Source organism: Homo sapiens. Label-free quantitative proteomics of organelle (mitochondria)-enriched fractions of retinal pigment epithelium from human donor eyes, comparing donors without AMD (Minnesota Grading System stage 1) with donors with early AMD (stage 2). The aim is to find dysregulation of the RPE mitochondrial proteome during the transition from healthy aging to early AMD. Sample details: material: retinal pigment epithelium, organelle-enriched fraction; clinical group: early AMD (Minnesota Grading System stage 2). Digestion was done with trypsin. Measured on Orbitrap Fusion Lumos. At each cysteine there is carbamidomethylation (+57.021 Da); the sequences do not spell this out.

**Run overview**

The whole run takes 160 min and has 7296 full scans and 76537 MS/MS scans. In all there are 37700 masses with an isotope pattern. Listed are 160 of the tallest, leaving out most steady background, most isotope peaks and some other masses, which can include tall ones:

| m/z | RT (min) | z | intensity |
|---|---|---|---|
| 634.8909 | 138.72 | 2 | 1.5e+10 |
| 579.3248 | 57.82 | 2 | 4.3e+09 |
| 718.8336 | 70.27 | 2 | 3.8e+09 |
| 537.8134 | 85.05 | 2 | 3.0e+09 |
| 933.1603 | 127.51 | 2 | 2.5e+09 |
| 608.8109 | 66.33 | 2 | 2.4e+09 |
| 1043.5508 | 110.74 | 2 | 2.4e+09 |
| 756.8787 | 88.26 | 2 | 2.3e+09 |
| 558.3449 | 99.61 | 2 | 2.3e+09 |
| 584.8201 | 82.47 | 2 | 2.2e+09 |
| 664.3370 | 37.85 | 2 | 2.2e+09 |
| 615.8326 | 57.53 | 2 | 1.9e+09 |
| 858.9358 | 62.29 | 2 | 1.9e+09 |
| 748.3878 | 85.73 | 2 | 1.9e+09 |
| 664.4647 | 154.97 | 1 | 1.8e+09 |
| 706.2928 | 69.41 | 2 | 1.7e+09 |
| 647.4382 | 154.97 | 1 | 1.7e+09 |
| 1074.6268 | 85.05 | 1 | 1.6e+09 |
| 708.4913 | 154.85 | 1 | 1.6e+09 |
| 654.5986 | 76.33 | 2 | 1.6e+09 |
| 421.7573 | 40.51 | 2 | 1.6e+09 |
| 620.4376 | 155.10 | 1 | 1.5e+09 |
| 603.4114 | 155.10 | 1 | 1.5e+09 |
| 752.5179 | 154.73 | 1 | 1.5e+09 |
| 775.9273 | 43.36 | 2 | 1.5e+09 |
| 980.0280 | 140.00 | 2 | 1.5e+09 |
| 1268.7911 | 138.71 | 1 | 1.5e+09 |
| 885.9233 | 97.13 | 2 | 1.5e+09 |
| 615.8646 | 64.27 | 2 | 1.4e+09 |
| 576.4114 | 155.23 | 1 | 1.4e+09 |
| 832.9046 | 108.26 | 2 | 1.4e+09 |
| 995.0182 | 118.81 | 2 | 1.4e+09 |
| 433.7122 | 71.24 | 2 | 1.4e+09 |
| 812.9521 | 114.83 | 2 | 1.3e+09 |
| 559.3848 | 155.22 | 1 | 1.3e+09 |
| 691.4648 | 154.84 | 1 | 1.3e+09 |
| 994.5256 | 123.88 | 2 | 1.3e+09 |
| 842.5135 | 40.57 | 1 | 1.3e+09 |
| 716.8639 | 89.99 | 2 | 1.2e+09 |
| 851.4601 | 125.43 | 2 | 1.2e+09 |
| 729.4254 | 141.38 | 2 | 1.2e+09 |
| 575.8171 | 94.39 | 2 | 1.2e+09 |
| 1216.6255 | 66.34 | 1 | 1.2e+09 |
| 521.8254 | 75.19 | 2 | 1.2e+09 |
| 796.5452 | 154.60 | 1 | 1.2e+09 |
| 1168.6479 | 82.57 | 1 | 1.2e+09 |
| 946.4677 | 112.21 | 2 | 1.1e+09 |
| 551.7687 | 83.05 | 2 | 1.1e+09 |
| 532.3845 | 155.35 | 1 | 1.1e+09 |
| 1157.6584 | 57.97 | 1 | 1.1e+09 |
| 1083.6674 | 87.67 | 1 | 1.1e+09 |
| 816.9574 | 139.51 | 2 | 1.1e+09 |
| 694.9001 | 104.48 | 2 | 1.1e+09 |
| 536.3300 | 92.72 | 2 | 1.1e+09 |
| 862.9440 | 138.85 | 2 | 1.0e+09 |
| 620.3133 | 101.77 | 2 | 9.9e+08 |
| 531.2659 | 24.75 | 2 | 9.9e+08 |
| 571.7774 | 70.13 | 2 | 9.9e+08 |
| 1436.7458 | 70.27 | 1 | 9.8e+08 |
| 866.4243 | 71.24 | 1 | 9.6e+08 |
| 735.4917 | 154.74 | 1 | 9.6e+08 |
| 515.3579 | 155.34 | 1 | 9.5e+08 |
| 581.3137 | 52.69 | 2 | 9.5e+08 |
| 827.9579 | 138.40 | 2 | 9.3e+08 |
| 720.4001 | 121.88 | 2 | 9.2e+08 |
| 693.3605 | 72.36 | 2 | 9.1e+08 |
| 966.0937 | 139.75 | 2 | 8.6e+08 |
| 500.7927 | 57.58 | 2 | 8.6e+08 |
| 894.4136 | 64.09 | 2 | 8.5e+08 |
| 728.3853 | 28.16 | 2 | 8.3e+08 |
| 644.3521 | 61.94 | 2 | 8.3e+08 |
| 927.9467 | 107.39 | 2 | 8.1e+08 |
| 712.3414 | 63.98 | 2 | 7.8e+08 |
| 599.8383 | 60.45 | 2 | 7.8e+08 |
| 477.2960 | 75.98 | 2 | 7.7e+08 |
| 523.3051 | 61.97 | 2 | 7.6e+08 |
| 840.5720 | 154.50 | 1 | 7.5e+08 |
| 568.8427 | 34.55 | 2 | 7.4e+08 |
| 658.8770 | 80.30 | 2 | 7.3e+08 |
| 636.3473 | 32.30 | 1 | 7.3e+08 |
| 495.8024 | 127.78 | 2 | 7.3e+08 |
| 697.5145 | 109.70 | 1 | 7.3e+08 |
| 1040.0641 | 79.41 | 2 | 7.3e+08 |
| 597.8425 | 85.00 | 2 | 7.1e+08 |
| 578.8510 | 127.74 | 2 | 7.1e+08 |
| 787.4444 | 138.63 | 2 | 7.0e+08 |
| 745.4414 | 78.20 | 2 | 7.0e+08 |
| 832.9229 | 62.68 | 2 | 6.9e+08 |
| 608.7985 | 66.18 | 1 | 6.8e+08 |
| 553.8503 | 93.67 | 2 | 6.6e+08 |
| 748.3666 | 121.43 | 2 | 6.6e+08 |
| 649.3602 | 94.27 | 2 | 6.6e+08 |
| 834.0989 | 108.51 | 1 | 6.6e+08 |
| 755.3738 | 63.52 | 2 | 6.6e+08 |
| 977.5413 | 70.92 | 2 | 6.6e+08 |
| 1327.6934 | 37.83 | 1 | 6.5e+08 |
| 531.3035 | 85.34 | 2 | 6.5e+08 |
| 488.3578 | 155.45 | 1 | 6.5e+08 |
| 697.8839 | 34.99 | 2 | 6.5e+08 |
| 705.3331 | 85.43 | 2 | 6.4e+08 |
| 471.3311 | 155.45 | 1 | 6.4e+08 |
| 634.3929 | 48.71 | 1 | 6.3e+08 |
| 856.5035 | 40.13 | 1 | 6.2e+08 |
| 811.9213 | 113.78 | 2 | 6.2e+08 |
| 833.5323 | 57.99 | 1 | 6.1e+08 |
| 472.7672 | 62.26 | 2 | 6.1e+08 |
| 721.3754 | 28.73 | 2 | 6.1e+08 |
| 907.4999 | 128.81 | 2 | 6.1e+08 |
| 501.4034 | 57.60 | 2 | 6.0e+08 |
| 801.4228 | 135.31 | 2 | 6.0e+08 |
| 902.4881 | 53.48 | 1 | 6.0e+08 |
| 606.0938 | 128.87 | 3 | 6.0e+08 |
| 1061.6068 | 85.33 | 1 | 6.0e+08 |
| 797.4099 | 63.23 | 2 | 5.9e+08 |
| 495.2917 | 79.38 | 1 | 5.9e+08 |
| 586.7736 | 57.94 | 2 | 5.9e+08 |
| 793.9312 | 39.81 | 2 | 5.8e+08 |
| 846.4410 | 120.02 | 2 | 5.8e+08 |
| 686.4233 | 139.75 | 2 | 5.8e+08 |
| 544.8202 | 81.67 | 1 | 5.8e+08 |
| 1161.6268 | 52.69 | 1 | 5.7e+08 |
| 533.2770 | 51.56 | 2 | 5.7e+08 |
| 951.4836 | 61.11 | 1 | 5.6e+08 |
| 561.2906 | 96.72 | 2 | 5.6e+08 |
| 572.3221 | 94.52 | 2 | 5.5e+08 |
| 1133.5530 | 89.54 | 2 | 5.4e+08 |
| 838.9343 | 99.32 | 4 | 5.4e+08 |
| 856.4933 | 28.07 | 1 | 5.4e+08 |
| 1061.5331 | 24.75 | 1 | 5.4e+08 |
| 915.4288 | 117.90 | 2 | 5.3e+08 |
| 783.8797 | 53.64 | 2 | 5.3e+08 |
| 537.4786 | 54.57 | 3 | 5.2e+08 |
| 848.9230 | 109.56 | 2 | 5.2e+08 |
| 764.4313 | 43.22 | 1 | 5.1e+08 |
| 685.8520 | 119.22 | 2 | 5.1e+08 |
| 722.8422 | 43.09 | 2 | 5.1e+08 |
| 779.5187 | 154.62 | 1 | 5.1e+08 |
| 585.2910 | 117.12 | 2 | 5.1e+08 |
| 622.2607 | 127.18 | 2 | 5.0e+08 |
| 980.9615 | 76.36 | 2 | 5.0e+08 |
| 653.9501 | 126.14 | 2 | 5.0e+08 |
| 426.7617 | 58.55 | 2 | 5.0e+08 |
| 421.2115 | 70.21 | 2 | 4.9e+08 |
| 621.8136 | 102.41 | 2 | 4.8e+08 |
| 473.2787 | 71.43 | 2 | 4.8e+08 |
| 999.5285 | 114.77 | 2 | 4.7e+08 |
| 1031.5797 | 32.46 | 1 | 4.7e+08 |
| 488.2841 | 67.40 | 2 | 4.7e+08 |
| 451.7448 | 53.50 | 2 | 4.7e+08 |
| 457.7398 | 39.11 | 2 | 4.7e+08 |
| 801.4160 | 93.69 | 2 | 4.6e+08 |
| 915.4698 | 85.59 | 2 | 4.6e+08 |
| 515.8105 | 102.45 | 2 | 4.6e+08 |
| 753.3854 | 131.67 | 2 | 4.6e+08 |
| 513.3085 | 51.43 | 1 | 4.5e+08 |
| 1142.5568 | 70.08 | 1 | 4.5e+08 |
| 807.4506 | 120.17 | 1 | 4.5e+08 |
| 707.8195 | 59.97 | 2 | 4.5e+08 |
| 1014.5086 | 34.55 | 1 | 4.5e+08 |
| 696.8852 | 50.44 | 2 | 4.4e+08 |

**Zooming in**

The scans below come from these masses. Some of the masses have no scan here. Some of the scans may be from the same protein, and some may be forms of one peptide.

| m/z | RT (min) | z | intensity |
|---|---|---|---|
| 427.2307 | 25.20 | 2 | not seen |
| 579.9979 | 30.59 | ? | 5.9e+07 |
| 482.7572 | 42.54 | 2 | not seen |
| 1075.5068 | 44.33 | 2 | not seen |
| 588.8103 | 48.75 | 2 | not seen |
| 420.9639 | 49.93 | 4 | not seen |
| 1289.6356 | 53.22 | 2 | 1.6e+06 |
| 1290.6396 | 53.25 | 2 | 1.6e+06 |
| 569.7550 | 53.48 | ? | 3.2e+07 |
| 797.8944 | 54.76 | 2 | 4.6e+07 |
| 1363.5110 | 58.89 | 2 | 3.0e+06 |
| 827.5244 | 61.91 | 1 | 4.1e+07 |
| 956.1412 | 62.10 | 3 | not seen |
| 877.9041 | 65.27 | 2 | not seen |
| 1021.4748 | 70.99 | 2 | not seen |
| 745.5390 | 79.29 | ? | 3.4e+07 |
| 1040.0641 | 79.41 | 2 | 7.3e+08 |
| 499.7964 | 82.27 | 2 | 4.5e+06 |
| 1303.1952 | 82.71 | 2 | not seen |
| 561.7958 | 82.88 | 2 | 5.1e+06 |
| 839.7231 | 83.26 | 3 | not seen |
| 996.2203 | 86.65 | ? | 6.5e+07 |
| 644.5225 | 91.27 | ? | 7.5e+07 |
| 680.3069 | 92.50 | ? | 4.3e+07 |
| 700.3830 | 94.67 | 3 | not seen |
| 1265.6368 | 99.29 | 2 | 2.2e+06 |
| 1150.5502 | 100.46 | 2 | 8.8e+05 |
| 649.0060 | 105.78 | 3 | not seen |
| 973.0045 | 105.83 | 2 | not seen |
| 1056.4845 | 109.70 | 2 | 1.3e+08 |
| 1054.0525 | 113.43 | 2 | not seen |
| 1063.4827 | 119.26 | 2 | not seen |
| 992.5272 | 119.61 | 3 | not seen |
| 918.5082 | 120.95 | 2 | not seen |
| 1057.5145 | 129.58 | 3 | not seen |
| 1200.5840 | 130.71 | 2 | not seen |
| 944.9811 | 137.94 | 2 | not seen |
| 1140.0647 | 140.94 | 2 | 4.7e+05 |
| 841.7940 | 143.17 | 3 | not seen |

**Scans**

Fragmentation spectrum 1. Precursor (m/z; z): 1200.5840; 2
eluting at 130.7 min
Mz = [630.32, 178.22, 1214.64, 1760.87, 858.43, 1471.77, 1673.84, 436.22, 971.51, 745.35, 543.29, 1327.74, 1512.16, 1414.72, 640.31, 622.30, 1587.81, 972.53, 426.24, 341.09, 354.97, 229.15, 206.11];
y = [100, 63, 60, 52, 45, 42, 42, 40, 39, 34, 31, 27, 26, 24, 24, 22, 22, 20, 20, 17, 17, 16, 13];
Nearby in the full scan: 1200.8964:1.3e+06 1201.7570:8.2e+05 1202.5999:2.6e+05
Fragment annotation:
- 543.29: y5
- 630.32: y6
- 745.35: y7
- 858.43: y8
- 971.51: y9
- 1214.64: y12
- 1327.74: y13
- 1471.77: y15
- 1673.84: y17
- 1760.87: y18
- 640.31: b6
- 436.22: b5-H2O
- 622.30: b6-H2O
Best hit: EGPLGWSSDGSLGSVLLDSPSSPR (confidence 90%)
Protein: LIM domain-containing protein 1 (LIMD1, Q9UGP4)

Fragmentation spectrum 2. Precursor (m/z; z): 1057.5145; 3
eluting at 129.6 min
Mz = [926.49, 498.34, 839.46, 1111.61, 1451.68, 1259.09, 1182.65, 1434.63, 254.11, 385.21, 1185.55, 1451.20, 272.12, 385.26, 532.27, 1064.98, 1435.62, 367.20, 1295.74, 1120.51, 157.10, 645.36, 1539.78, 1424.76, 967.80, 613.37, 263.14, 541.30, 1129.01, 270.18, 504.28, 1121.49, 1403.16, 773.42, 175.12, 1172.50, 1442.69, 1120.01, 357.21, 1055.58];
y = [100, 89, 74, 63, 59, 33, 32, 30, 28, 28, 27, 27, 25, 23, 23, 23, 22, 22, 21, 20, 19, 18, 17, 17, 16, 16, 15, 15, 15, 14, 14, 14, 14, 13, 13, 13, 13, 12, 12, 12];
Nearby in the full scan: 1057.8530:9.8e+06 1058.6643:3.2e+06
Fragment annotation:
- 175.12: y1
- 385.26: y3
- 498.34: y4
- 613.37: y5
- 839.46: y7
- 926.49: y8
- 1111.61: y10
- 1182.65: y11
- 1295.74: y12
- 1424.76: y13
- 1539.78: y14
- 1064.98: y19++
- 1129.01: y20++
- 1185.55: y21++
- 1259.09: y22++
- 1451.20: y26++
- 967.80: y26+++
- 157.10: b2
- 270.18: b3
- 541.30: b6
- 1120.01: y20-H2O++
- 1120.51: y20-NH3++
- 1442.69: y26-NH3++
- 254.11: internal-PSS-H2O
- 272.12: internal-PSS
- 385.21: internal-IPSS
- 532.27: internal-PSSLF
- 645.36: internal-PSSLFL
Best hit: GVIPSSLFLQDDEDDDELAGKSPEDLPLR (confidence 99%)
Protein: Wolframin (WFS1, O76024)

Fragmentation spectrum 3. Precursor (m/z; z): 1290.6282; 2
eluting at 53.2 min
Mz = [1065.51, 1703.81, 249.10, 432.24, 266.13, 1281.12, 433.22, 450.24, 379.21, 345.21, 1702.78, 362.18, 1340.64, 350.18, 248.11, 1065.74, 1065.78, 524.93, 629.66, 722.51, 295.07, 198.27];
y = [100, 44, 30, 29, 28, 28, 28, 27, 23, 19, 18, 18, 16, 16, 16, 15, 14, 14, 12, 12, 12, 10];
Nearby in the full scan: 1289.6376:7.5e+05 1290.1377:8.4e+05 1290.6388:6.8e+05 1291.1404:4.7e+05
Fragment annotation:
- 345.21: y3
- 432.24: y4
- 1702.78: y17
- 266.13: b2
- 379.21: b3
- 450.24: b4
- 248.11: b2-H2O
- 249.10: b2-NH3
- 362.18: b3-NH3
- 433.22: b4-NH3
- 1065.51: b21-NH3++
- 1281.12: precursor-NH3++
Best hit: QHLAPPTMPTSPSSEQVGEATSPTK as its M+2 isotope (confidence 90%)
Protein: Potassium voltage-gated channel subfamily KQT member 4 (KCNQ4, P56696)

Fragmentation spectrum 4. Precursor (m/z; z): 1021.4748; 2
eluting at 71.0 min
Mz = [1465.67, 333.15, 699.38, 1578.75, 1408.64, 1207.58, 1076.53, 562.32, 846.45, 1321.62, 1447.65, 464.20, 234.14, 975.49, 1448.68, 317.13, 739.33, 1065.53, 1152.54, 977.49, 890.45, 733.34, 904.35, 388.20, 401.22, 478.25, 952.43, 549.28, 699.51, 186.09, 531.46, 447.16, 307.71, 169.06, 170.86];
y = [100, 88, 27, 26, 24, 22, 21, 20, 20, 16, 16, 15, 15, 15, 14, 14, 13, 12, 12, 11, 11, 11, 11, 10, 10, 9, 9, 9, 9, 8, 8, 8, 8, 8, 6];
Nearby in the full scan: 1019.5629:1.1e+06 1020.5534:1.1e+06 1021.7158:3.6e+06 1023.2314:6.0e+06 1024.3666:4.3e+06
Fragment annotation:
- 234.14: y2
- 562.32: y5
- 699.38: y6
- 846.45: y7
- 975.49: y8
- 1076.53: y9
- 1207.58: y10
- 1321.62: y11
- 1408.64: y12
- 1465.67: y13
- 733.34: y13++
- 1578.75: y14
- 333.15: b3
- 464.20: b4
- 1447.65: y13-H2O
- 447.16: b4-NH3
- 186.09: internal-GQ
- 317.13: internal-GQM
Best hit: FGQMLGSNMTEFHSQISK (confidence 99%)
Protein: Cytoplasmic dynein 1 heavy chain 1 (DYNC1H1, Q14204)

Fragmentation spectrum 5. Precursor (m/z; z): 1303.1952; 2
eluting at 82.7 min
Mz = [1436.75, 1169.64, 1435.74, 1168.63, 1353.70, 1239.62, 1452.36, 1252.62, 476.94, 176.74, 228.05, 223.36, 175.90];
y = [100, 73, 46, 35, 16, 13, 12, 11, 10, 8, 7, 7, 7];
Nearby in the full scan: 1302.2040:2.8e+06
Fragment annotation: -
Best hit: no confident match

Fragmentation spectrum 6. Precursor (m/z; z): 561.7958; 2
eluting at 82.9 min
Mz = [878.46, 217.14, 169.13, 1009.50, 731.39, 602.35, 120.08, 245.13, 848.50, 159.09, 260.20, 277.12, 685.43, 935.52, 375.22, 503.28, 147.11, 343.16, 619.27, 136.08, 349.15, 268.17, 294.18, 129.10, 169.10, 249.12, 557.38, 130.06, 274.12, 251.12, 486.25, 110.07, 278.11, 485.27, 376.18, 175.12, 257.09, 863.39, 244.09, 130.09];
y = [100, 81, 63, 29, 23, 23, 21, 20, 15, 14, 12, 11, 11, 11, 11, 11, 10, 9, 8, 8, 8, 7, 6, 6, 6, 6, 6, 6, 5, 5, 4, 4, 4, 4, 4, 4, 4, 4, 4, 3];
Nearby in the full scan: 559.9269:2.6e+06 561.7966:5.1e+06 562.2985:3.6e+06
Fragment annotation:
- 147.11: y1
- 260.20: y2
- 375.22: y3
- 503.28: y4
- 602.35: y5
- 731.39: y6
- 878.46: y7
- 1009.50: y8
- 245.13: b2
- 863.39: b7
- 129.10: y1-H2O
- 130.09: y1-NH3
- 485.27: y4-H2O
- 486.25: y4-NH3
- 217.14: a2
- 244.09: internal-QD
- 249.12: internal-FE-CO
- 277.12: internal-FE
- 343.16: internal-VQD
- 376.18: internal-FEV
- 120.08: immonium F
Best hit: IMFEVQDLK (confidence 99%)
Protein: Cytoplasmic dynein 1 heavy chain 1 (DYNC1H1, Q14204)

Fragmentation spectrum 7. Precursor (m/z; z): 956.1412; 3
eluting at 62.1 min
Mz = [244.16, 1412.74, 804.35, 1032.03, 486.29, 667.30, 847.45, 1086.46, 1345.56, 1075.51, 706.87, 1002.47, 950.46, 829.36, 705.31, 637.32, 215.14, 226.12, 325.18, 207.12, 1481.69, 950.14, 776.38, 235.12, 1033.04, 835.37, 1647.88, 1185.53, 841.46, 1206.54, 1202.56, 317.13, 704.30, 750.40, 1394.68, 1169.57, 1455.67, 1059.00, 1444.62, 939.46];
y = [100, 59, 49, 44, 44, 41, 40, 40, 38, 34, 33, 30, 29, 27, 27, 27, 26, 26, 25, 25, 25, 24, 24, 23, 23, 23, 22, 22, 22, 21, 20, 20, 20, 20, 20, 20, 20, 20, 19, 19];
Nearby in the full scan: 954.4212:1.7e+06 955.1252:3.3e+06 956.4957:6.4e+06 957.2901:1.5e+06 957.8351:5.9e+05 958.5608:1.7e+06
Fragment annotation:
- 244.16: y2
- 637.32: y5
- 750.40: y6
- 1412.74: y12
- 706.87: y12++
- 1032.03: y18++
- 667.30: b6
- 804.35: b7
- 776.38: b14++
- 1002.47: b18++
- 1059.00: b19++
- 1202.56: b11-H2O
- 215.14: a2
- 950.14: precursor-H2O+++
- 950.46: precursor-NH3+++
- 207.12: internal-HP-CO
- 235.12: internal-HP
Best hit: ELESAHHPFTAPHPSDIHLLYTEPK (confidence 90%)
Protein: Aspartate--tRNA ligase, mitochondrial (DARS2, Q6PI48)
Probably mixed in: GMQLSGSTSNTPYTPLEK (2+), giving b3 317.13, y4 486.29, y7 847.45, y13 1394.68

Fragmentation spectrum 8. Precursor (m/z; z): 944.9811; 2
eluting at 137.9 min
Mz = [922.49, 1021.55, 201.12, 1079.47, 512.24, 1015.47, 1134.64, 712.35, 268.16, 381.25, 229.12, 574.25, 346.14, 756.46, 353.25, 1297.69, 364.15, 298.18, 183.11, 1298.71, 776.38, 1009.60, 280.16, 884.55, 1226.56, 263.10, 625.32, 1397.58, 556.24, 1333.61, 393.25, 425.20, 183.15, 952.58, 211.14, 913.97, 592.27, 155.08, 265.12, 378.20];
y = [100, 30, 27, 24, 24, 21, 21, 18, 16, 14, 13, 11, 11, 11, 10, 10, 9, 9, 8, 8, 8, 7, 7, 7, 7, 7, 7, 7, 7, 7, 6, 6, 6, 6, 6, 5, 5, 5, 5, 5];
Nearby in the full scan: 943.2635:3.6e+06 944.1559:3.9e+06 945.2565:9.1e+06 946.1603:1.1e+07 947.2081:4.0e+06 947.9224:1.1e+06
Fragment annotation:
- 425.20: y3
- 512.24: y4
- 625.32: y5
- 712.35: y6
- 922.49: y8
- 1021.55: y9
- 1134.64: y10
- 1297.69: y11
- 229.12: b2
- 592.27: b5
- 574.25: b5-H2O
- 201.12: a2
- 183.15: internal-PI-CO
- 211.14: internal-PI
- 263.10: internal-FD
- 265.12: internal-TY
- 280.16: internal-PIS-H2O
- 298.18: internal-PIS
- 346.14: internal-FDT-H2O
- 364.15: internal-FDT
- 378.20: internal-TYL
Best hit: EVFDTYLVPISISYDK (confidence 99%)
Protein: Dihydroxyacetone phosphate acyltransferase (GNPAT, O15228)

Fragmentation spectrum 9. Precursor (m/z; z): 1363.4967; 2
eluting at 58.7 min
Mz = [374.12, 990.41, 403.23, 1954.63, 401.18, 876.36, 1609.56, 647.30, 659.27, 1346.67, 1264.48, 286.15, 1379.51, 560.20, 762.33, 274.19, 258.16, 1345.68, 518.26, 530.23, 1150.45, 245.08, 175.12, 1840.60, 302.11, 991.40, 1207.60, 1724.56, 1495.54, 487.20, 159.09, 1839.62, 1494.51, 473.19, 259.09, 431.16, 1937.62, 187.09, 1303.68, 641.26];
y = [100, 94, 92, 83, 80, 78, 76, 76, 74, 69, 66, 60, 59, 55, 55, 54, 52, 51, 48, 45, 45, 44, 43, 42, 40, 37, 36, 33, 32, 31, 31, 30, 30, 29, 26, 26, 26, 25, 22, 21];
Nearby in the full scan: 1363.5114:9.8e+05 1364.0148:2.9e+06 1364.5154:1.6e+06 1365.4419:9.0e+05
Fragment annotation:
- 175.12: y1
- 274.19: y2
- 403.23: y3
- 518.26: y4
- 647.30: y5
- 762.33: y6
- 876.36: y7
- 990.41: y8
- 1150.45: y9
- 1264.48: y10
- 1379.51: y11
- 1494.51: y12
- 1609.56: y13
- 1839.62: y15
- 1954.63: y16
- 286.15: b2
- 401.18: b3
- 530.23: b4
- 659.27: b5
- 1937.62: y16-NH3
- 641.26: b5-H2O
- 258.16: a2
- 245.08: internal-DE
- 259.09: internal-EE
- 302.11: internal-WD
- 374.12: internal-DEE
- 431.16: internal-WDE
- 473.19: internal-EIDD
- 487.20: internal-DEEI
- 560.20: internal-WDEE
- 159.09: immonium W
Best hit: VWDEEIDDDDDDNCNNDEDEVR (confidence 99%)
Protein: Ermin (ERMN, Q8TAM6)

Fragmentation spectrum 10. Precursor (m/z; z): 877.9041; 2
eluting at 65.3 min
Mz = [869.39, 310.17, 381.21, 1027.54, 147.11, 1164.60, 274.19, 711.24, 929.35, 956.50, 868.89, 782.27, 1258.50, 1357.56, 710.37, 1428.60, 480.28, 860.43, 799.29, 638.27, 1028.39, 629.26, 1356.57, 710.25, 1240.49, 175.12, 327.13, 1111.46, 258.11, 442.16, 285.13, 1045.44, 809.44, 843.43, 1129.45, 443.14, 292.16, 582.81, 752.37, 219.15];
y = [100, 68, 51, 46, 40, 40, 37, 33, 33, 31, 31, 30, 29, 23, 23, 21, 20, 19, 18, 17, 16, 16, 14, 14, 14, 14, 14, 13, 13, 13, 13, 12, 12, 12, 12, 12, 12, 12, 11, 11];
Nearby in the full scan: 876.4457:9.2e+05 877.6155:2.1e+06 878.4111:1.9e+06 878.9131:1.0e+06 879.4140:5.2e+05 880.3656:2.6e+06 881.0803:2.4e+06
Fragment annotation:
- 147.11: y1
- 310.17: y2
- 381.21: y3
- 480.28: y4
- 710.37: y6
- 809.44: y7
- 956.50: y8
- 1027.54: y9
- 1164.60: y10
- 582.81: y10++
- 799.29: b7
- 1045.44: b9
- 638.27: b11++
- 292.16: y2-H2O
- 327.13: b3-H2O
- 442.16: b4-H2O
- 443.14: b4-NH3
- 710.25: b6-H2O
- 711.24: b6-NH3
- 782.27: b7-NH3
- 929.35: b8-NH3
- 1028.39: b9-NH3
- 1129.45: b10-NH3
- 1258.50: b11-NH3
- 629.26: b11-H2O++
- 1356.57: b12-H2O
- 1357.56: b12-NH3
- 1428.60: b13-NH3
- 868.89: precursor-H2O++
- 869.39: precursor-NH3++
Best hit: QSEDMHAFVTEVAYK (confidence 99%)
Protein: Dihydroxyacetone phosphate acyltransferase (GNPAT, O15228)

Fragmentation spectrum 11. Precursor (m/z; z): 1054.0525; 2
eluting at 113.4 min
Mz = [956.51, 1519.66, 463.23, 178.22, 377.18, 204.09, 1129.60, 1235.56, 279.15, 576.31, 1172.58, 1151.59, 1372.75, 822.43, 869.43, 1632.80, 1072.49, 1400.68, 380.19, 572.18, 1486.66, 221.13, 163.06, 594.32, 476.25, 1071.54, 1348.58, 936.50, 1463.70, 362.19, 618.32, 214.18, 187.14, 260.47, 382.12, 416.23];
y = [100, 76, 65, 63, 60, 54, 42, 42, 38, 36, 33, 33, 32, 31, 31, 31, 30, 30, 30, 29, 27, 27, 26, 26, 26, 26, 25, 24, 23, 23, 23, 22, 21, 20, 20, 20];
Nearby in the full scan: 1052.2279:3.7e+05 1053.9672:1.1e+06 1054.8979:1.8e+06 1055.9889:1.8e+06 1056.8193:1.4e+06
Fragment annotation:
- 956.51: y9
- 1071.54: y10
- 1172.58: y11
- 1400.68: y13
- 279.15: b2
- 380.19: b3
- 594.32: b5
- 822.43: b7
- 1151.59: b10
- 362.19: b3-H2O
- 463.23: b4-H2O
Best hit: [Formyl]-LHTTLLDITDPQSVQQAAK (confidence 40%)
Protein: Retinol dehydrogenase 5 (RDH5, Q92781), if the peptide is right

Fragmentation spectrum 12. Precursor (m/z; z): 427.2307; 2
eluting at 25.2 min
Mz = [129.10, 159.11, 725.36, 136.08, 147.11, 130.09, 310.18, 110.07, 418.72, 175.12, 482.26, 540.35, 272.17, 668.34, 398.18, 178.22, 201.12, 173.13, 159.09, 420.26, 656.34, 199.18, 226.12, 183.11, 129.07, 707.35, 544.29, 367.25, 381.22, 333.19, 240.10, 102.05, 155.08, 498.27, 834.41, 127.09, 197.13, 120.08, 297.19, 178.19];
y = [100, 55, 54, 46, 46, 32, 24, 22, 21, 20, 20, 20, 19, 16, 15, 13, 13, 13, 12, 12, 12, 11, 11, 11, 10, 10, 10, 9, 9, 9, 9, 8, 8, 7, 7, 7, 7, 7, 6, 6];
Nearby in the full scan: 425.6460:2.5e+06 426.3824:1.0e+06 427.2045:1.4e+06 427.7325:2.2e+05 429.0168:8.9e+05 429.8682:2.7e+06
Fragment annotation:
- 147.11: y1
- 310.18: y2
- 381.22: y3
- 482.26: y4
- 668.34: y5
- 725.36: y6
- 544.29: b5
- 707.35: b6
- 129.10: y1-H2O
- 130.09: y1-NH3
- 418.72: precursor-NH3++
- 136.08: immonium Y
- 159.09: immonium W
Best hit: KGWTAYK (confidence 99%)
Protein: Solute carrier family 23 member 2 (SLC23A2, Q9UGH3)

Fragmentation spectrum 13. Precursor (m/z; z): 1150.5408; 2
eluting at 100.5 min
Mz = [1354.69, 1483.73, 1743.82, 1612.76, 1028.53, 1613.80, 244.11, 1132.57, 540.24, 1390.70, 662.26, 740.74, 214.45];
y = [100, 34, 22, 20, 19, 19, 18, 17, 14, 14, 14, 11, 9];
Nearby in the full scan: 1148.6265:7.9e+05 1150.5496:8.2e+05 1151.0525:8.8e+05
Fragment annotation:
- 1028.53: y9
- 1354.69: y12
- 1483.73: y13
- 1612.76: y14
- 1743.82: y15
- 244.11: b2
Best hit: GWLEAMEEPTQTGSNLHMLR (confidence 90%)
Protein: Cullin-associated NEDD8-dissociated protein 2 (CAND2, O75155)

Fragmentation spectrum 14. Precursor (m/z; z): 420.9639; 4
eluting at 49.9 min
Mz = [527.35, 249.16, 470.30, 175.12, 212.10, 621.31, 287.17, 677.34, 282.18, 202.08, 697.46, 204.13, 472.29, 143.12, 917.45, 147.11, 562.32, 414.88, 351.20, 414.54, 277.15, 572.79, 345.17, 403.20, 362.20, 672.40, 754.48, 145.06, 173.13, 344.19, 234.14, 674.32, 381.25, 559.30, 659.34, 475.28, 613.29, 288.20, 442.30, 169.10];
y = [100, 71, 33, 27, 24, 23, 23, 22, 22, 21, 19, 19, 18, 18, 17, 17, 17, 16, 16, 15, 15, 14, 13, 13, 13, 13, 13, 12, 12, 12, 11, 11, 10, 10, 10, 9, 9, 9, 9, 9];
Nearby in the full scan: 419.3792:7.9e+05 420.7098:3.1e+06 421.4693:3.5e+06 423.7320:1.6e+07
Fragment annotation:
- 147.11: y1
- 204.13: y2
- 351.20: y3
- 559.30: y5
- 674.32: y6
- 917.45: y8
- 572.79: y10++
- 621.31: y11++
- 414.54: y11+++
- 277.15: b2
- 249.16: a2
- 414.88: y11+++ iso1
Best hit: YLYPNIDKDHAFGK (confidence 99%)
Protein: Signal transducer and activator of transcription 1-alpha/beta (STAT1, P42224)

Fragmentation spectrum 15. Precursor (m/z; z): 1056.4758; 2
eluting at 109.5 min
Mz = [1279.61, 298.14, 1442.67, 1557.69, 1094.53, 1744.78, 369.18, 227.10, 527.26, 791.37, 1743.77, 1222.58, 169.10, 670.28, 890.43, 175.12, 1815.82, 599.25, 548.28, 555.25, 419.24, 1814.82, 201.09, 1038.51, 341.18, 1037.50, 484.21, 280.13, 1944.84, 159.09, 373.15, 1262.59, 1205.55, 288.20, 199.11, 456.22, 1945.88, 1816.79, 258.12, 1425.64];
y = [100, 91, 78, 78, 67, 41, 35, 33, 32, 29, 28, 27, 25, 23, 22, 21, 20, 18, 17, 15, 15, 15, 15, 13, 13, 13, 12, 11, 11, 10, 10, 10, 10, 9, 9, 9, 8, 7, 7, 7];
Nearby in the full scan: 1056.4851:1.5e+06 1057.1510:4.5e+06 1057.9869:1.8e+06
Fragment annotation:
- 175.12: y1
- 288.20: y2
- 419.24: y3
- 548.28: y4
- 791.37: y6
- 890.43: y7
- 1037.50: y8
- 1094.53: y9
- 1222.58: y10
- 1279.61: y11
- 1442.67: y12
- 1557.69: y13
- 1743.77: y14
- 1814.82: y15
- 169.10: b2
- 298.14: b3
- 369.18: b4
- 555.25: b5
- 670.28: b6
- 1205.55: y10-NH3
- 1262.59: y11-NH3
- 1425.64: y12-NH3
- 280.13: b3-H2O
- 341.18: a4
- 527.26: a5
- 199.11: internal-PE-CO
- 201.09: internal-EA
- 227.10: internal-PE
- 258.12: internal-AW
- 373.15: internal-AWD
- 599.25: internal-PEAWD
- 159.09: immonium W
- 1038.51: y8 iso1
- 1744.78: y14 iso1
- 1815.82: y15 iso1
Best hit: APEAWDYGQGFVNEEMIR (confidence 99%)
Protein: NADH-cytochrome b5 reductase 3 (CYB5R3, P00387)

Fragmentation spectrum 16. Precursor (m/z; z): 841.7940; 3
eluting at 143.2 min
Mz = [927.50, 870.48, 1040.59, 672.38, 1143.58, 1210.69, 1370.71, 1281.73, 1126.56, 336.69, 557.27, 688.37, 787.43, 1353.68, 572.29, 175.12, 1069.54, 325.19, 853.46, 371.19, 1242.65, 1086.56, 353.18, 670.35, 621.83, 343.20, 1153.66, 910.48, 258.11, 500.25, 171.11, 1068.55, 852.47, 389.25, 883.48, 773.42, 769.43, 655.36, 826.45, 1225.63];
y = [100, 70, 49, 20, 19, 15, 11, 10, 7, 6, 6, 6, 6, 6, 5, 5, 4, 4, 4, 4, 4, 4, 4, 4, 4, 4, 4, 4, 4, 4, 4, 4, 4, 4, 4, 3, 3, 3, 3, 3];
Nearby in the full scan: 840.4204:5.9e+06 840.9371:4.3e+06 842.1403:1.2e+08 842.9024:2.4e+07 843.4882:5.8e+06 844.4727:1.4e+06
Fragment annotation:
- 175.12: y1
- 389.25: y3
- 672.38: y5
- 336.69: y5++
- 870.48: y7
- 927.50: y8
- 1040.59: y9
- 1153.66: y10
- 1210.69: y11
- 1281.73: y12
- 258.11: b3
- 371.19: b4
- 688.37: b7
- 787.43: b8
- 1086.56: b11
- 1143.58: b12
- 1242.65: b13
- 1370.71: b15
- 655.36: y5-NH3
- 852.47: y7-H2O
- 853.46: y7-NH3
- 910.48: y8-NH3
- 353.18: b4-H2O
- 500.25: b5-H2O
- 557.27: b6-H2O
- 670.35: b7-H2O
- 769.43: b8-H2O
- 1068.55: b11-H2O
- 1126.56: b12-NH3
- 1225.63: b13-NH3
- 1353.68: b15-NH3
- 343.20: a4
- 171.11: internal-GL
- 1069.54: b11-H2O iso1
Best hit: EAGLFGLVNNAGVAGIIGPTPWLTR (confidence 99%)
Protein: Retinol dehydrogenase 5 (RDH5, Q92781)

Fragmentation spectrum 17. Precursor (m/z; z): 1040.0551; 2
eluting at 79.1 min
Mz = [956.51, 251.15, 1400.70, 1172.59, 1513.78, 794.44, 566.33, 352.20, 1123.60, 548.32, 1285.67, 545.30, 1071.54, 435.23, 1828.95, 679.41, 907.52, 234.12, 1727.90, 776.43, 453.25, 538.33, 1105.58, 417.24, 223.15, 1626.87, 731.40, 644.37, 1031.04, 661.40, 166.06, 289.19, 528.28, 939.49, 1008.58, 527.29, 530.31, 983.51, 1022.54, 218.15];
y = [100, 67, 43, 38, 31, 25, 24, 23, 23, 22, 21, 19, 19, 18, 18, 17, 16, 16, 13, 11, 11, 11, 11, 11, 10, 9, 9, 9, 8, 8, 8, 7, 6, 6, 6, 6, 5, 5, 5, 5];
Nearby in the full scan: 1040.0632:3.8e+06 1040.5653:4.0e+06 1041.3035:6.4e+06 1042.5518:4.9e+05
Fragment annotation:
- 218.15: y2
- 289.19: y3
- 417.24: y4
- 545.30: y5
- 644.37: y6
- 731.40: y7
- 956.51: y9
- 1071.54: y10
- 1172.59: y11
- 1285.67: y12
- 1400.70: y13
- 1513.78: y14
- 1626.87: y15
- 1727.90: y16
- 1828.95: y17
- 983.51: y18++
- 251.15: b2
- 352.20: b3
- 453.25: b4
- 566.33: b5
- 679.41: b6
- 794.44: b7
- 907.52: b8
- 1123.60: b10
- 528.28: y5-NH3
- 939.49: y9-NH3
- 435.23: b4-H2O
- 548.32: b5-H2O
- 661.40: b6-H2O
- 776.43: b7-H2O
- 1105.58: b10-H2O
- 223.15: a2
- 538.33: a5
- 1031.04: precursor-H2O++
Best hit: LHTTLLDITDPQSVQQAAK (confidence 99%)
Protein: Retinol dehydrogenase 5 (RDH5, Q92781)

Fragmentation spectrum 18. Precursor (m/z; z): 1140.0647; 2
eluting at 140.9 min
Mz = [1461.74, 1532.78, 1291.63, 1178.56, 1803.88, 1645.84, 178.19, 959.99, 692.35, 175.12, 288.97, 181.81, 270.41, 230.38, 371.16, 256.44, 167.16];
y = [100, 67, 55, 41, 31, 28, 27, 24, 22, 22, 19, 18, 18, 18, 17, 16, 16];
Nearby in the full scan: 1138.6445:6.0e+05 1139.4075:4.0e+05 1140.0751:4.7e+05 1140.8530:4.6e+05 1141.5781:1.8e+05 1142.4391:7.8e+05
Fragment annotation:
- 175.12: y1
- 692.35: y6
- 1178.56: y10
- 1291.63: y11
- 1461.74: y13
- 1532.78: y14
- 1645.84: y15
Best hit: SSEATSALAGLLEEEVLSTTDR (confidence 90%)
Protein: WD repeat-containing protein 35 (WDR35, Q9P2L0)

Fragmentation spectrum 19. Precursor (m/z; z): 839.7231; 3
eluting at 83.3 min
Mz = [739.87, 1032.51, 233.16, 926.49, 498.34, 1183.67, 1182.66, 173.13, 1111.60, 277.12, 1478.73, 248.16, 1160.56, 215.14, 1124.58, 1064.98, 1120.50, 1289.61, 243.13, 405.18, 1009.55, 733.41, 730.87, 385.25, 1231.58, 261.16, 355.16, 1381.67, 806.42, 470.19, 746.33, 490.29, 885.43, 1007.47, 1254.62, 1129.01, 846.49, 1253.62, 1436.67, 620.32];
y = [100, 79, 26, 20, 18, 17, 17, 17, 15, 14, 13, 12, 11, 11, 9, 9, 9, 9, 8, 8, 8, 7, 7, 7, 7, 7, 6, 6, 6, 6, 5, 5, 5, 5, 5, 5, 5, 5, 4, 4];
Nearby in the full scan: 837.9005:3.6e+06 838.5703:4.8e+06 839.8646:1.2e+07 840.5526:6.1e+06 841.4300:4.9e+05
Against scan 2, the neutral mass is about 653.37 Da lighter. Recurring here: scan 2's y3, y4, y8, y10, y11, y19++ and y20++.
Fragment annotation:
- 385.25: y3
- 498.34: y4
- 926.49: y8
- 1111.60: y10
- 1182.66: y11
- 885.43: y16++
- 1007.47: y18++
- 1064.98: y19++
- 1129.01: y20++
- 261.16: b2
- 1120.50: y20-NH3++
- 233.16: a2
- 1183.67: y11 iso1
Best hit: FLQDDEDDDELAGKSPEDLPLR (confidence 90%)
Protein: Wolframin (WFS1, O76024)

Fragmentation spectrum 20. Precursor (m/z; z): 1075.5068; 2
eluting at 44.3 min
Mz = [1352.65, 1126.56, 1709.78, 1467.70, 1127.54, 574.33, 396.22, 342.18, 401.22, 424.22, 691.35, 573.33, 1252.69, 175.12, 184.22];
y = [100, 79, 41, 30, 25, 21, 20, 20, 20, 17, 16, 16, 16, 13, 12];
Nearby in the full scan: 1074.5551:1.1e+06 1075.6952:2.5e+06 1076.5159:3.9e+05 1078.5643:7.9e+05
Fragment annotation:
- 175.12: y1
- 401.22: y3
- 1126.56: y10
- 1352.65: y12
- 1467.70: y13
- 1709.78: y16
- 342.18: b4
- 424.22: b5-NH3
Best hit: GAVNVGGQDPEPGQDLSQPER (confidence 90%)
Protein: DENN domain-containing protein 2A (DENND2A, Q9ULE3)

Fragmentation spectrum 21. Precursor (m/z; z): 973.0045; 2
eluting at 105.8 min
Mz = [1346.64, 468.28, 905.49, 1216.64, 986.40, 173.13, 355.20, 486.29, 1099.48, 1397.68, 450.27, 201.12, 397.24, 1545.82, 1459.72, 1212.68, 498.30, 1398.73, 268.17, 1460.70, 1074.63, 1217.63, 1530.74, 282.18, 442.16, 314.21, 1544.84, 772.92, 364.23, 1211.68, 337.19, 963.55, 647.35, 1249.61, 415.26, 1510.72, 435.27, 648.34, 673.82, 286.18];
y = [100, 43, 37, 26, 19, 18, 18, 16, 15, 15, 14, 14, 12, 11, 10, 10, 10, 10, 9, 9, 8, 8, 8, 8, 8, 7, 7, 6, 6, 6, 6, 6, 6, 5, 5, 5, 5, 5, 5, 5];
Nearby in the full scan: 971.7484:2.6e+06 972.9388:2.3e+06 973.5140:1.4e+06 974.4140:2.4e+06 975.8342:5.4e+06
Fragment annotation:
- 498.30: y4
- 905.49: y7
- 1346.64: y11
- 673.82: y11++
- 1459.72: y12
- 201.12: b2
- 314.21: b3
- 415.26: b4
- 486.29: b5
- 397.24: b4-H2O
- 468.28: b5-H2O
- 173.13: a2
- 268.17: internal-LTA-H2O
- 282.18: internal-AIP
- 286.18: internal-LTA
- 442.16: internal-PNDD
Best hit: SILTAIPNDDPYFHITK (confidence 99%)
Protein: Conserved oligomeric Golgi complex subunit 8 (COG8, Q96MW5)

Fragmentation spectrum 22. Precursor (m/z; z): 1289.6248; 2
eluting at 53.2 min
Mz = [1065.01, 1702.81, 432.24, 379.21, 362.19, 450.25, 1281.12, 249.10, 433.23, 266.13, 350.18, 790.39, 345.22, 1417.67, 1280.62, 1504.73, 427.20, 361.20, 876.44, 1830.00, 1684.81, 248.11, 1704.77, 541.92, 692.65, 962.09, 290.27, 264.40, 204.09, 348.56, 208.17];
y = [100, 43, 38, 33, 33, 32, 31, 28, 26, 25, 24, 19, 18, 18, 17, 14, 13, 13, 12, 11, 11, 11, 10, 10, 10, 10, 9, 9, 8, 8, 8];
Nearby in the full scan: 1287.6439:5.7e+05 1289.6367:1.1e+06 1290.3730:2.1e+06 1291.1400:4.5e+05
Fragment annotation:
- 345.22: y3
- 432.24: y4
- 790.39: y8
- 1417.67: y14
- 1504.73: y15
- 1702.81: y17
- 1065.01: y21++
- 266.13: b2
- 379.21: b3
- 450.25: b4
- 876.44: b8
- 1684.81: y17-H2O
- 248.11: b2-H2O
- 249.10: b2-NH3
- 361.20: b3-H2O
- 362.19: b3-NH3
- 433.23: b4-NH3
- 1280.62: precursor-H2O++
- 1281.12: precursor-NH3++
Best hit: QHLAPPTMPTSPSSEQVGEATSPTK (confidence 90%)
Protein: Potassium voltage-gated channel subfamily KQT member 4 (KCNQ4, P56696)

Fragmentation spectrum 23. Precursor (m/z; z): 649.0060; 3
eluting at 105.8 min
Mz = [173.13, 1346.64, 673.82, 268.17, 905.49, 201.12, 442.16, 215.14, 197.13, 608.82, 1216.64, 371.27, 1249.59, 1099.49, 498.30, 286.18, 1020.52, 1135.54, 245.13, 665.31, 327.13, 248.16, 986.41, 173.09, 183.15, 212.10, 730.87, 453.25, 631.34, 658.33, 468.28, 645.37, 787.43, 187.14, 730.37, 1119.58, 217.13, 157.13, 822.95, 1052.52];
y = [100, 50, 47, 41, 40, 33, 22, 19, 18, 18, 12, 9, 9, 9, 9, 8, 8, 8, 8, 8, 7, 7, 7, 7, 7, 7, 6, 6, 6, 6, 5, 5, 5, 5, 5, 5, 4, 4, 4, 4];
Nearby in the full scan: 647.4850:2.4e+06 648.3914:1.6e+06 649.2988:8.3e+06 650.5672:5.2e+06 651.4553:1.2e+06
The same neutral mass as scan 21, at another charge and at about the same time. The peaks in common include scan 21's b2, y4, y7, y11 and y11++.
Fragment annotation:
- 248.16: y2
- 498.30: y4
- 645.37: y5
- 905.49: y7
- 453.25: y7++
- 1020.52: y8
- 1135.54: y9
- 1249.59: y10
- 1346.64: y11
- 673.82: y11++
- 730.37: y12++
- 201.12: b2
- 665.31: y11-NH3++
- 468.28: b5-H2O
- 1119.58: b11-H2O
- 173.13: a2
- 173.09: internal-TA
- 187.14: internal-LT-CO
- 197.13: internal-LT-H2O
- 212.10: internal-PN
- 215.14: internal-LT
- 268.17: internal-LTA-H2O
- 286.18: internal-LTA
- 327.13: internal-PND
- 442.16: internal-PNDD
- 658.33: internal-PYFHI
- 730.87: y12++ iso1
Best hit: SILTAIPNDDPYFHITK (confidence 99%)
Protein: Conserved oligomeric Golgi complex subunit 8 (COG8, Q96MW5)

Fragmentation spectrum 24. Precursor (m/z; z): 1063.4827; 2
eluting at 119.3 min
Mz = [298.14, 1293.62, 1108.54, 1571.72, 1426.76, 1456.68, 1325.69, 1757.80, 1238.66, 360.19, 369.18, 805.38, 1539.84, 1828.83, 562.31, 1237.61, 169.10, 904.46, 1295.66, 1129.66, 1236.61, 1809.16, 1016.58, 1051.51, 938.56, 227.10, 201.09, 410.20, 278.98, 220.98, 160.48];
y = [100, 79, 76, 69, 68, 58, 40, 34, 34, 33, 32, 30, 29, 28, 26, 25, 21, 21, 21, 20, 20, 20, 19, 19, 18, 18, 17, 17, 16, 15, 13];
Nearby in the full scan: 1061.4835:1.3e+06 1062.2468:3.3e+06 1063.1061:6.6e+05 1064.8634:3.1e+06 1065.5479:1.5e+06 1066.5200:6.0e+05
Compared with scan 15, this peptide measures about 14.01 Da heavier. Recurring here: scan 15's b2, b3 and b4. Moved by the same mass: scan 15's y4 to 562.31, y6 to 805.38, y7 to 904.46, y8 to 1051.51, y9 to 1108.54.
Fragment annotation:
- 562.31: y4
- 805.38: y6
- 904.46: y7
- 1051.51: y8
- 1108.54: y9
- 1236.61: y10
- 1293.62: y11
- 1456.68: y12
- 1571.72: y13
- 1757.80: y14
- 1828.83: y15
- 169.10: b2
- 298.14: b3
- 369.18: b4
- 201.09: internal-EA
- 227.10: internal-PE
- 1237.61: y10 iso1
Best hit: APEAWDYGQGFVNEE[Methyl]MIR (confidence 60%); alternatively APEAWDYGQGFVNEEMIR[Methyl] (confidence 15%); alternatively APEAWDYGQGFVNE[Methyl]EMIR (confidence 5%)
Protein: NADH-cytochrome b5 reductase 3 (CYB5R3, P00387)

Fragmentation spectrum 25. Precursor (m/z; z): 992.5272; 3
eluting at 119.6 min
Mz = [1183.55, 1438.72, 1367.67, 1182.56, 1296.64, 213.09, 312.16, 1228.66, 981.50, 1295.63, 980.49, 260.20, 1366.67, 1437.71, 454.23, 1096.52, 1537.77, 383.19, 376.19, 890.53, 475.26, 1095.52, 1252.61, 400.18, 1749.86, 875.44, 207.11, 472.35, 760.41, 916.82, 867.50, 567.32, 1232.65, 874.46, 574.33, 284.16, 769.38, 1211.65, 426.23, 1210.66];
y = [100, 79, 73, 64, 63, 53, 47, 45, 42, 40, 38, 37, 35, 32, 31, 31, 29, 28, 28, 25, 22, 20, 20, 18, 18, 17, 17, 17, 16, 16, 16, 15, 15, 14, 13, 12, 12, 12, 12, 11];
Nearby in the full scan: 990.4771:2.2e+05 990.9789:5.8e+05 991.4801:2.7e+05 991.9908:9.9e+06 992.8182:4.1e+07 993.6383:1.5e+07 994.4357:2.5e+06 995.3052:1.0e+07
Fragment annotation:
- 260.20: y2
- 472.35: y4
- 890.53: y8
- 1537.77: y14
- 769.38: y14++
- 874.46: y16++
- 400.18: b4
- 867.50: b8
- 1228.66: b11
- 1252.61: b23++
- 1210.66: b11-H2O
- 1211.65: b11-H2O iso1
Best hit: IDGNLVVRPYTPISSDDDKGFVDLVIK (confidence 90%)
Protein: NADH-cytochrome b5 reductase 3 (CYB5R3, P00387)
Probably mixed in: AYPDVAALSDGYWVVSNR (2+), giving y3 376.19, y4 475.26, y5 574.33, y6 760.41, y8 980.49, y9 1095.52, y10 1182.56, y11 1295.63, y12 1366.67, y13 1437.71

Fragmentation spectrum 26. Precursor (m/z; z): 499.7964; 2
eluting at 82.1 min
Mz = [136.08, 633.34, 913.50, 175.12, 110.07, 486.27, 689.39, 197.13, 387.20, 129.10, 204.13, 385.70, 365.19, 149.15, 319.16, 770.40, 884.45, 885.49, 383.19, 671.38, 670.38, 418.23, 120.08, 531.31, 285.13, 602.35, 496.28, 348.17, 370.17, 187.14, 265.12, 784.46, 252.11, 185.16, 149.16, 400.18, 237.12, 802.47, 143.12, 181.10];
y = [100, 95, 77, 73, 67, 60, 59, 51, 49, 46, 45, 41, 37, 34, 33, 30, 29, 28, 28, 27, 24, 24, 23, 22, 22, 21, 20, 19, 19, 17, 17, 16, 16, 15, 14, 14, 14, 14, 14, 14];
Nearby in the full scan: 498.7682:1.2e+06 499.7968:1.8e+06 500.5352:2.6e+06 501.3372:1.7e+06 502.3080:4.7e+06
Fragment annotation:
- 204.13: y2
- 319.16: y3
- 418.23: y4
- 531.31: y5
- 602.35: y6
- 689.39: y7
- 802.47: y8
- 197.13: b2
- 129.10: y1-H2O
- 671.38: y7-H2O
- 784.46: y8-H2O
Best hit: LT[Dehydrated]LSALVDGK (confidence 85%)
Protein: Non-selective voltage-gated ion channel VDAC2 (VDAC2, P45880)

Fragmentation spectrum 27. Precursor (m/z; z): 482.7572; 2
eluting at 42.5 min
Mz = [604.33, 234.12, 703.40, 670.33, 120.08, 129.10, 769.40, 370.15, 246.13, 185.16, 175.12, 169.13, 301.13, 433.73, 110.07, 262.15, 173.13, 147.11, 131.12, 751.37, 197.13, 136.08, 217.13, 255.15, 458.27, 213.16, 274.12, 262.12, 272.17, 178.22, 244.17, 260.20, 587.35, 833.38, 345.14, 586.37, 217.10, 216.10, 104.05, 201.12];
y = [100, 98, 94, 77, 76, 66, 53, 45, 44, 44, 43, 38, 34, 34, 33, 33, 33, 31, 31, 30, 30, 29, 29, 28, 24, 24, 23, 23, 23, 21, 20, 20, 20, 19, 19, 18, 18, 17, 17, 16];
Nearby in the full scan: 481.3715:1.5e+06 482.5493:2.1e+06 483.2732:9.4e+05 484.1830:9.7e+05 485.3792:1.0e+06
Fragment annotation:
- 147.11: y1
- 260.20: y2
- 604.33: y5
- 703.40: y6
- 262.12: b2
- 129.10: y1-H2O
- 234.12: a2
- 345.14: internal-SQE
- 120.08: immonium F
Best hit: NFVSQELK (confidence 98%)
Protein: Vacuolar protein sorting-associated protein 33B (VPS33B, Q9H267)

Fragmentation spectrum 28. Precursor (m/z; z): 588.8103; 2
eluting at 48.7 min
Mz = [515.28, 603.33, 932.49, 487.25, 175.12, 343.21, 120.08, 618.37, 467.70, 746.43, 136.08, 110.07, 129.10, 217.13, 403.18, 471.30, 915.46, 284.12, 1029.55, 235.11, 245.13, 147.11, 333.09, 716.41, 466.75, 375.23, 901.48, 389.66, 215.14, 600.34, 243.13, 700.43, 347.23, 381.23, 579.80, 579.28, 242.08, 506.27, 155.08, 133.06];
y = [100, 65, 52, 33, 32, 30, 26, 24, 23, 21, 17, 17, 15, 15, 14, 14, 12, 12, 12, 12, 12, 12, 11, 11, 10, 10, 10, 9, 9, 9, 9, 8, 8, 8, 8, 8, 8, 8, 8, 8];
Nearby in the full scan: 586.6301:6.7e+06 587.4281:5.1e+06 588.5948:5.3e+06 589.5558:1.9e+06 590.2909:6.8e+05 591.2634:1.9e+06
Fragment annotation:
- 175.12: y1
- 343.21: y3
- 471.30: y4
- 618.37: y5
- 746.43: y6
- 932.49: y8
- 466.75: y8++
- 1029.55: y9
- 515.28: y9++
- 245.13: b2
- 506.27: y9-H2O++
- 217.13: a2
- 579.80: precursor-H2O++
- 155.08: internal-PG
- 284.12: internal-PGE
- 120.08: immonium F
Best hit: FPGEQFKPAR (confidence 99%)
Protein: 1-acyl-sn-glycerol-3-phosphate acyltransferase gamma (AGPAT3, Q9NRZ7)

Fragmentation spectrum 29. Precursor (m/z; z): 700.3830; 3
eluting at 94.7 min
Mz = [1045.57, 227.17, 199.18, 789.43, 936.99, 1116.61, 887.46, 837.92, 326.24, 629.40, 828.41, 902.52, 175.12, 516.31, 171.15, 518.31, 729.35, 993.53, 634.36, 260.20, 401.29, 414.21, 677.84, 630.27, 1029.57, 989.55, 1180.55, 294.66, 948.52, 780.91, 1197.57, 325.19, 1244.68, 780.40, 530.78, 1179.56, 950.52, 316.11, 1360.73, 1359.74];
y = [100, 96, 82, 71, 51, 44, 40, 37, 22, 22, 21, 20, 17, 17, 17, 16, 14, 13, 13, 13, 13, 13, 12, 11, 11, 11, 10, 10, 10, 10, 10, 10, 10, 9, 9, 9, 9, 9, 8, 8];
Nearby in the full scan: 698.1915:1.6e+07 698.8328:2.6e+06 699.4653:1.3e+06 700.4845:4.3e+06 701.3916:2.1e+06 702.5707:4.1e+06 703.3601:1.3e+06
Fragment annotation:
- 260.20: y2
- 634.36: y5
- 948.52: y8
- 1045.57: y9
- 1116.61: y10
- 780.40: y14++
- 837.92: y15++
- 887.46: y16++
- 936.99: y17++
- 993.53: y18++
- 227.17: b2
- 326.24: b3
- 199.18: a2
- 316.11: internal-DEA
- 780.91: y14++ iso1
Best hit: ILVVDEADKAPTNVTCILK (confidence 99%)
Protein: von Willebrand factor A domain-containing protein 8 (VWA8, A3KMH1)

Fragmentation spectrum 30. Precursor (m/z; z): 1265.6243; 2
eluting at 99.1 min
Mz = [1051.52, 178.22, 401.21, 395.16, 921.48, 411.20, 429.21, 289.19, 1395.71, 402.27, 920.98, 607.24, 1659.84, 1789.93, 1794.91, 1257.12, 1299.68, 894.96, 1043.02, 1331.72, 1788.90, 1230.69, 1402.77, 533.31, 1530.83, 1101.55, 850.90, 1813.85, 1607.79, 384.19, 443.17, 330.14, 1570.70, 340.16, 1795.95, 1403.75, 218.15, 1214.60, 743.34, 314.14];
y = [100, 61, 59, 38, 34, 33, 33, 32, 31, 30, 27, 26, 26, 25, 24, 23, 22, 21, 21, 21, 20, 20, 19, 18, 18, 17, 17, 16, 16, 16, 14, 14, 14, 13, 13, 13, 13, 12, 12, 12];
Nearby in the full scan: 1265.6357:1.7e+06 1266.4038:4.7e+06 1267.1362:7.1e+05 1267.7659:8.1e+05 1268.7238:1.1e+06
Fragment annotation:
- 218.15: y2
- 289.19: y3
- 402.27: y4
- 533.31: y5
- 1230.69: y11
- 1331.72: y12
- 1402.77: y13
- 1530.83: y14
- 1788.90: y16
- 894.96: y16++
- 1051.52: y19++
- 330.14: b5
- 429.21: b6
- 1043.02: y19-NH3++
- 411.20: b6-H2O
- 401.21: a6
- 1257.12: precursor-NH3++
- 314.14: internal-PTD
Best hit: ASGGGVPTDEEQATGLEREIMLAAK (confidence 99%)
Protein: Cytochrome c oxidase subunit 5B, mitochondrial (COX5B, P10606)

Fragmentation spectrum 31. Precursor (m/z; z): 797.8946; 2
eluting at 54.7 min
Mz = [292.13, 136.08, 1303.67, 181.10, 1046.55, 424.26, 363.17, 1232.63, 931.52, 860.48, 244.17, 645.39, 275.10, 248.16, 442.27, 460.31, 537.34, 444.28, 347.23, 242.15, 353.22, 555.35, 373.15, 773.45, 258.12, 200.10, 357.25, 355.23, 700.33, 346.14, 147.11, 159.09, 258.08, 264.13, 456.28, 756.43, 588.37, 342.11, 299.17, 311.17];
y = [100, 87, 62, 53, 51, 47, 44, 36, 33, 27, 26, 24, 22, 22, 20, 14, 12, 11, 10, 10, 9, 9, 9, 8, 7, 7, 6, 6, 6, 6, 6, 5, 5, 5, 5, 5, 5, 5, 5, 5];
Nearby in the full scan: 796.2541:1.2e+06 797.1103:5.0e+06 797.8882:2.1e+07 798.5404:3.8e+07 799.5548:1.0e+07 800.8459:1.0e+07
Fragment annotation:
- 147.11: y1
- 248.16: y2
- 347.23: y3
- 460.31: y4
- 588.37: y5
- 645.39: y6
- 773.45: y7
- 860.48: y8
- 931.52: y9
- 1046.55: y10
- 1232.63: y11
- 1303.67: y12
- 292.13: b2
- 363.17: b3
- 756.43: y7-NH3
- 275.10: b2-NH3
- 346.14: b3-NH3
- 264.13: a2
- 200.10: internal-QA
- 242.15: internal-QL
- 258.12: internal-AW
- 299.17: internal-GQL
- 373.15: internal-AWD
- 442.27: internal-QLVT
- 136.08: immonium Y
- 159.09: immonium W
Best hit: YQAWDASQGQLVTK (confidence 99%)
Protein: Sodium- and chloride-dependent transporter XTRP3 (SLC6A20, Q9NP91)

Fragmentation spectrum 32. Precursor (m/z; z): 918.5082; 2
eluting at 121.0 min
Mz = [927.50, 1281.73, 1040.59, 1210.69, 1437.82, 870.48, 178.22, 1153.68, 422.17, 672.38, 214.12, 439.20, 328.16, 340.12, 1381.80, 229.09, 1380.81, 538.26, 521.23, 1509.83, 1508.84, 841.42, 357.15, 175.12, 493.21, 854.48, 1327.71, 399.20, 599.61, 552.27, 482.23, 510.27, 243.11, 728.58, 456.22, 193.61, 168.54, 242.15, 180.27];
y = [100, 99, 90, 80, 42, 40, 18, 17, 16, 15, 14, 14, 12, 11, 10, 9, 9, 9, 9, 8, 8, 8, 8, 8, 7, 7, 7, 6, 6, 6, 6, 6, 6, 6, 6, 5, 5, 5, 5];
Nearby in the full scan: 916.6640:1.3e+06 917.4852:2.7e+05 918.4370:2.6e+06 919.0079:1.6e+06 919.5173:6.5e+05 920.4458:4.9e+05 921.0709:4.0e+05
Against scan 16, this peptide measures about 687.36 Da lighter. The peaks in common include scan 16's y1, y5, y7, y8, y9, y10, y11 and y12. Moved by the same mass: scan 16's b11 to 399.20 (b4 here), b12 to 456.22 (b5 here).
Fragment annotation:
- 175.12: y1
- 672.38: y5
- 870.48: y7
- 927.50: y8
- 1040.59: y9
- 1153.68: y10
- 1210.69: y11
- 1281.73: y12
- 1380.81: y13
- 1437.82: y14
- 1508.84: y15
- 214.12: b2
- 328.16: b3
- 399.20: b4
- 456.22: b5
- 439.20: b5-NH3
- 538.26: b6-NH3
- 229.09: internal-NN
- 242.15: internal-AGI
- 243.11: internal-NAG
- 357.15: internal-NNAG
Best hit: VNNAGVAGIIGPTPWLTR (confidence 99%)
Protein: Retinol dehydrogenase 5 (RDH5, Q92781)

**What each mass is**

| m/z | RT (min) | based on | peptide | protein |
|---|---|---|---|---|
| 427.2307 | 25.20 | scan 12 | KGWTAYK | SLC23A2 |
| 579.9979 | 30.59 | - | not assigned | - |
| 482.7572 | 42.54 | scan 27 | NFVSQELK | VPS33B |
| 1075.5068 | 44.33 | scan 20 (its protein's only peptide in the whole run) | GAVNVGGQDPEPGQDLSQPER | DENND2A (rests on one peptide) |
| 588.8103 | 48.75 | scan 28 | FPGEQFKPAR | AGPAT3 |
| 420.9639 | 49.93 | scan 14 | YLYPNIDKDHAFGK | STAT1 |
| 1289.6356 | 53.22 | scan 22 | QHLAPPTMPTSPSSEQVGEATSPTK | KCNQ4 |
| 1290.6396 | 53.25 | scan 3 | QHLAPPTMPTSPSSEQVGEATSPTK as its M+2 isotope | KCNQ4 |
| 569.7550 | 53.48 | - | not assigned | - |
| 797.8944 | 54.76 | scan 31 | YQAWDASQGQLVTK | SLC6A20 |
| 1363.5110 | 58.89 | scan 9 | VWDEEIDDDDDDNCNNDEDEVR | ERMN |
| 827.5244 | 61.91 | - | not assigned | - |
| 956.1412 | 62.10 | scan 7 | ELESAHHPFTAPHPSDIHLLYTEPK | DARS2 |
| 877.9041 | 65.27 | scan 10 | QSEDMHAFVTEVAYK | GNPAT |
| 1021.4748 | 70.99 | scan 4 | FGQMLGSNMTEFHSQISK | DYNC1H1 |
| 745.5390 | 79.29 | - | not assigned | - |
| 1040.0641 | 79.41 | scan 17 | LHTTLLDITDPQSVQQAAK | RDH5 |
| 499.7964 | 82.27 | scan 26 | LT[Dehydrated]LSALVDGK | VDAC2 |
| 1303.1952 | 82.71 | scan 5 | not assigned | - |
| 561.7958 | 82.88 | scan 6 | IMFEVQDLK | DYNC1H1 |
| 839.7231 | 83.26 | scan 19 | FLQDDEDDDELAGKSPEDLPLR | WFS1 |
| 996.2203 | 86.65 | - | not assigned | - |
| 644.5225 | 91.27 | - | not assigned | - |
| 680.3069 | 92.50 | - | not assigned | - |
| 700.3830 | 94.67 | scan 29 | ILVVDEADKAPTNVTCILK | VWA8 |
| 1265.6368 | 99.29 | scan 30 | ASGGGVPTDEEQATGLEREIMLAAK | COX5B |
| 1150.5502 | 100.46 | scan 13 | GWLEAMEEPTQTGSNLHMLR | CAND2 |
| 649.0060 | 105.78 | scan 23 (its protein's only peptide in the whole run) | SILTAIPNDDPYFHITK | COG8 (rests on one peptide) |
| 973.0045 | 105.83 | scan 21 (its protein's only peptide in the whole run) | SILTAIPNDDPYFHITK | COG8 (rests on one peptide) |
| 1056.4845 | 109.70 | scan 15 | APEAWDYGQGFVNEEMIR | CYB5R3 |
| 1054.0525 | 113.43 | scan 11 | [Formyl]-LHTTLLDITDPQSVQQAAK (only a guess) | RDH5, if the peptide is right |
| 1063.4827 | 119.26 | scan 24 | APEAWDYGQGFVNEE[Methyl]MIR (site uncertain) | CYB5R3 |
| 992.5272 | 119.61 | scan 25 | IDGNLVVRPYTPISSDDDKGFVDLVIK | CYB5R3 |
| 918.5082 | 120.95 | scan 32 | VNNAGVAGIIGPTPWLTR | RDH5 |
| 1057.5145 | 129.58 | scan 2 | GVIPSSLFLQDDEDDDELAGKSPEDLPLR | WFS1 |
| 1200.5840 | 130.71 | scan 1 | EGPLGWSSDGSLGSVLLDSPSSPR | LIMD1 |
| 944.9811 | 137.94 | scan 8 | EVFDTYLVPISISYDK | GNPAT |
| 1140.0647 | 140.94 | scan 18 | SSEATSALAGLLEEEVLSTTDR | WDR35 |
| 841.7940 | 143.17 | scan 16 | EAGLFGLVNNAGVAGIIGPTPWLTR | RDH5 |

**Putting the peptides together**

- Scans 2 and 19: 2 peptides of Wolframin (WFS1, O76024). These scans cover residues 257-285 of its 890 residues.
- Scans 4 and 6: 2 peptides of Cytoplasmic dynein 1 heavy chain 1 (DYNC1H1, Q14204). These scans cover residues 1131-1148 and 2341-2349 of its 4646 residues.
- Scans 8 and 10: 2 peptides of Dihydroxyacetone phosphate acyltransferase (GNPAT, O15228). These scans cover residues 271-286 and 358-372 of its 680 residues.
- Scans 15, 24 and 25: 2 peptides of NADH-cytochrome b5 reductase 3 (CYB5R3, P00387). These scans cover residues 85-111 and 242-259 of its 301 residues.
- Scans 16, 17 and 32: 3 peptides of Retinol dehydrogenase 5 (RDH5, Q92781). These scans cover residues 76-94 and 102-126 of its 318 residues. Scan 11 may belong here too.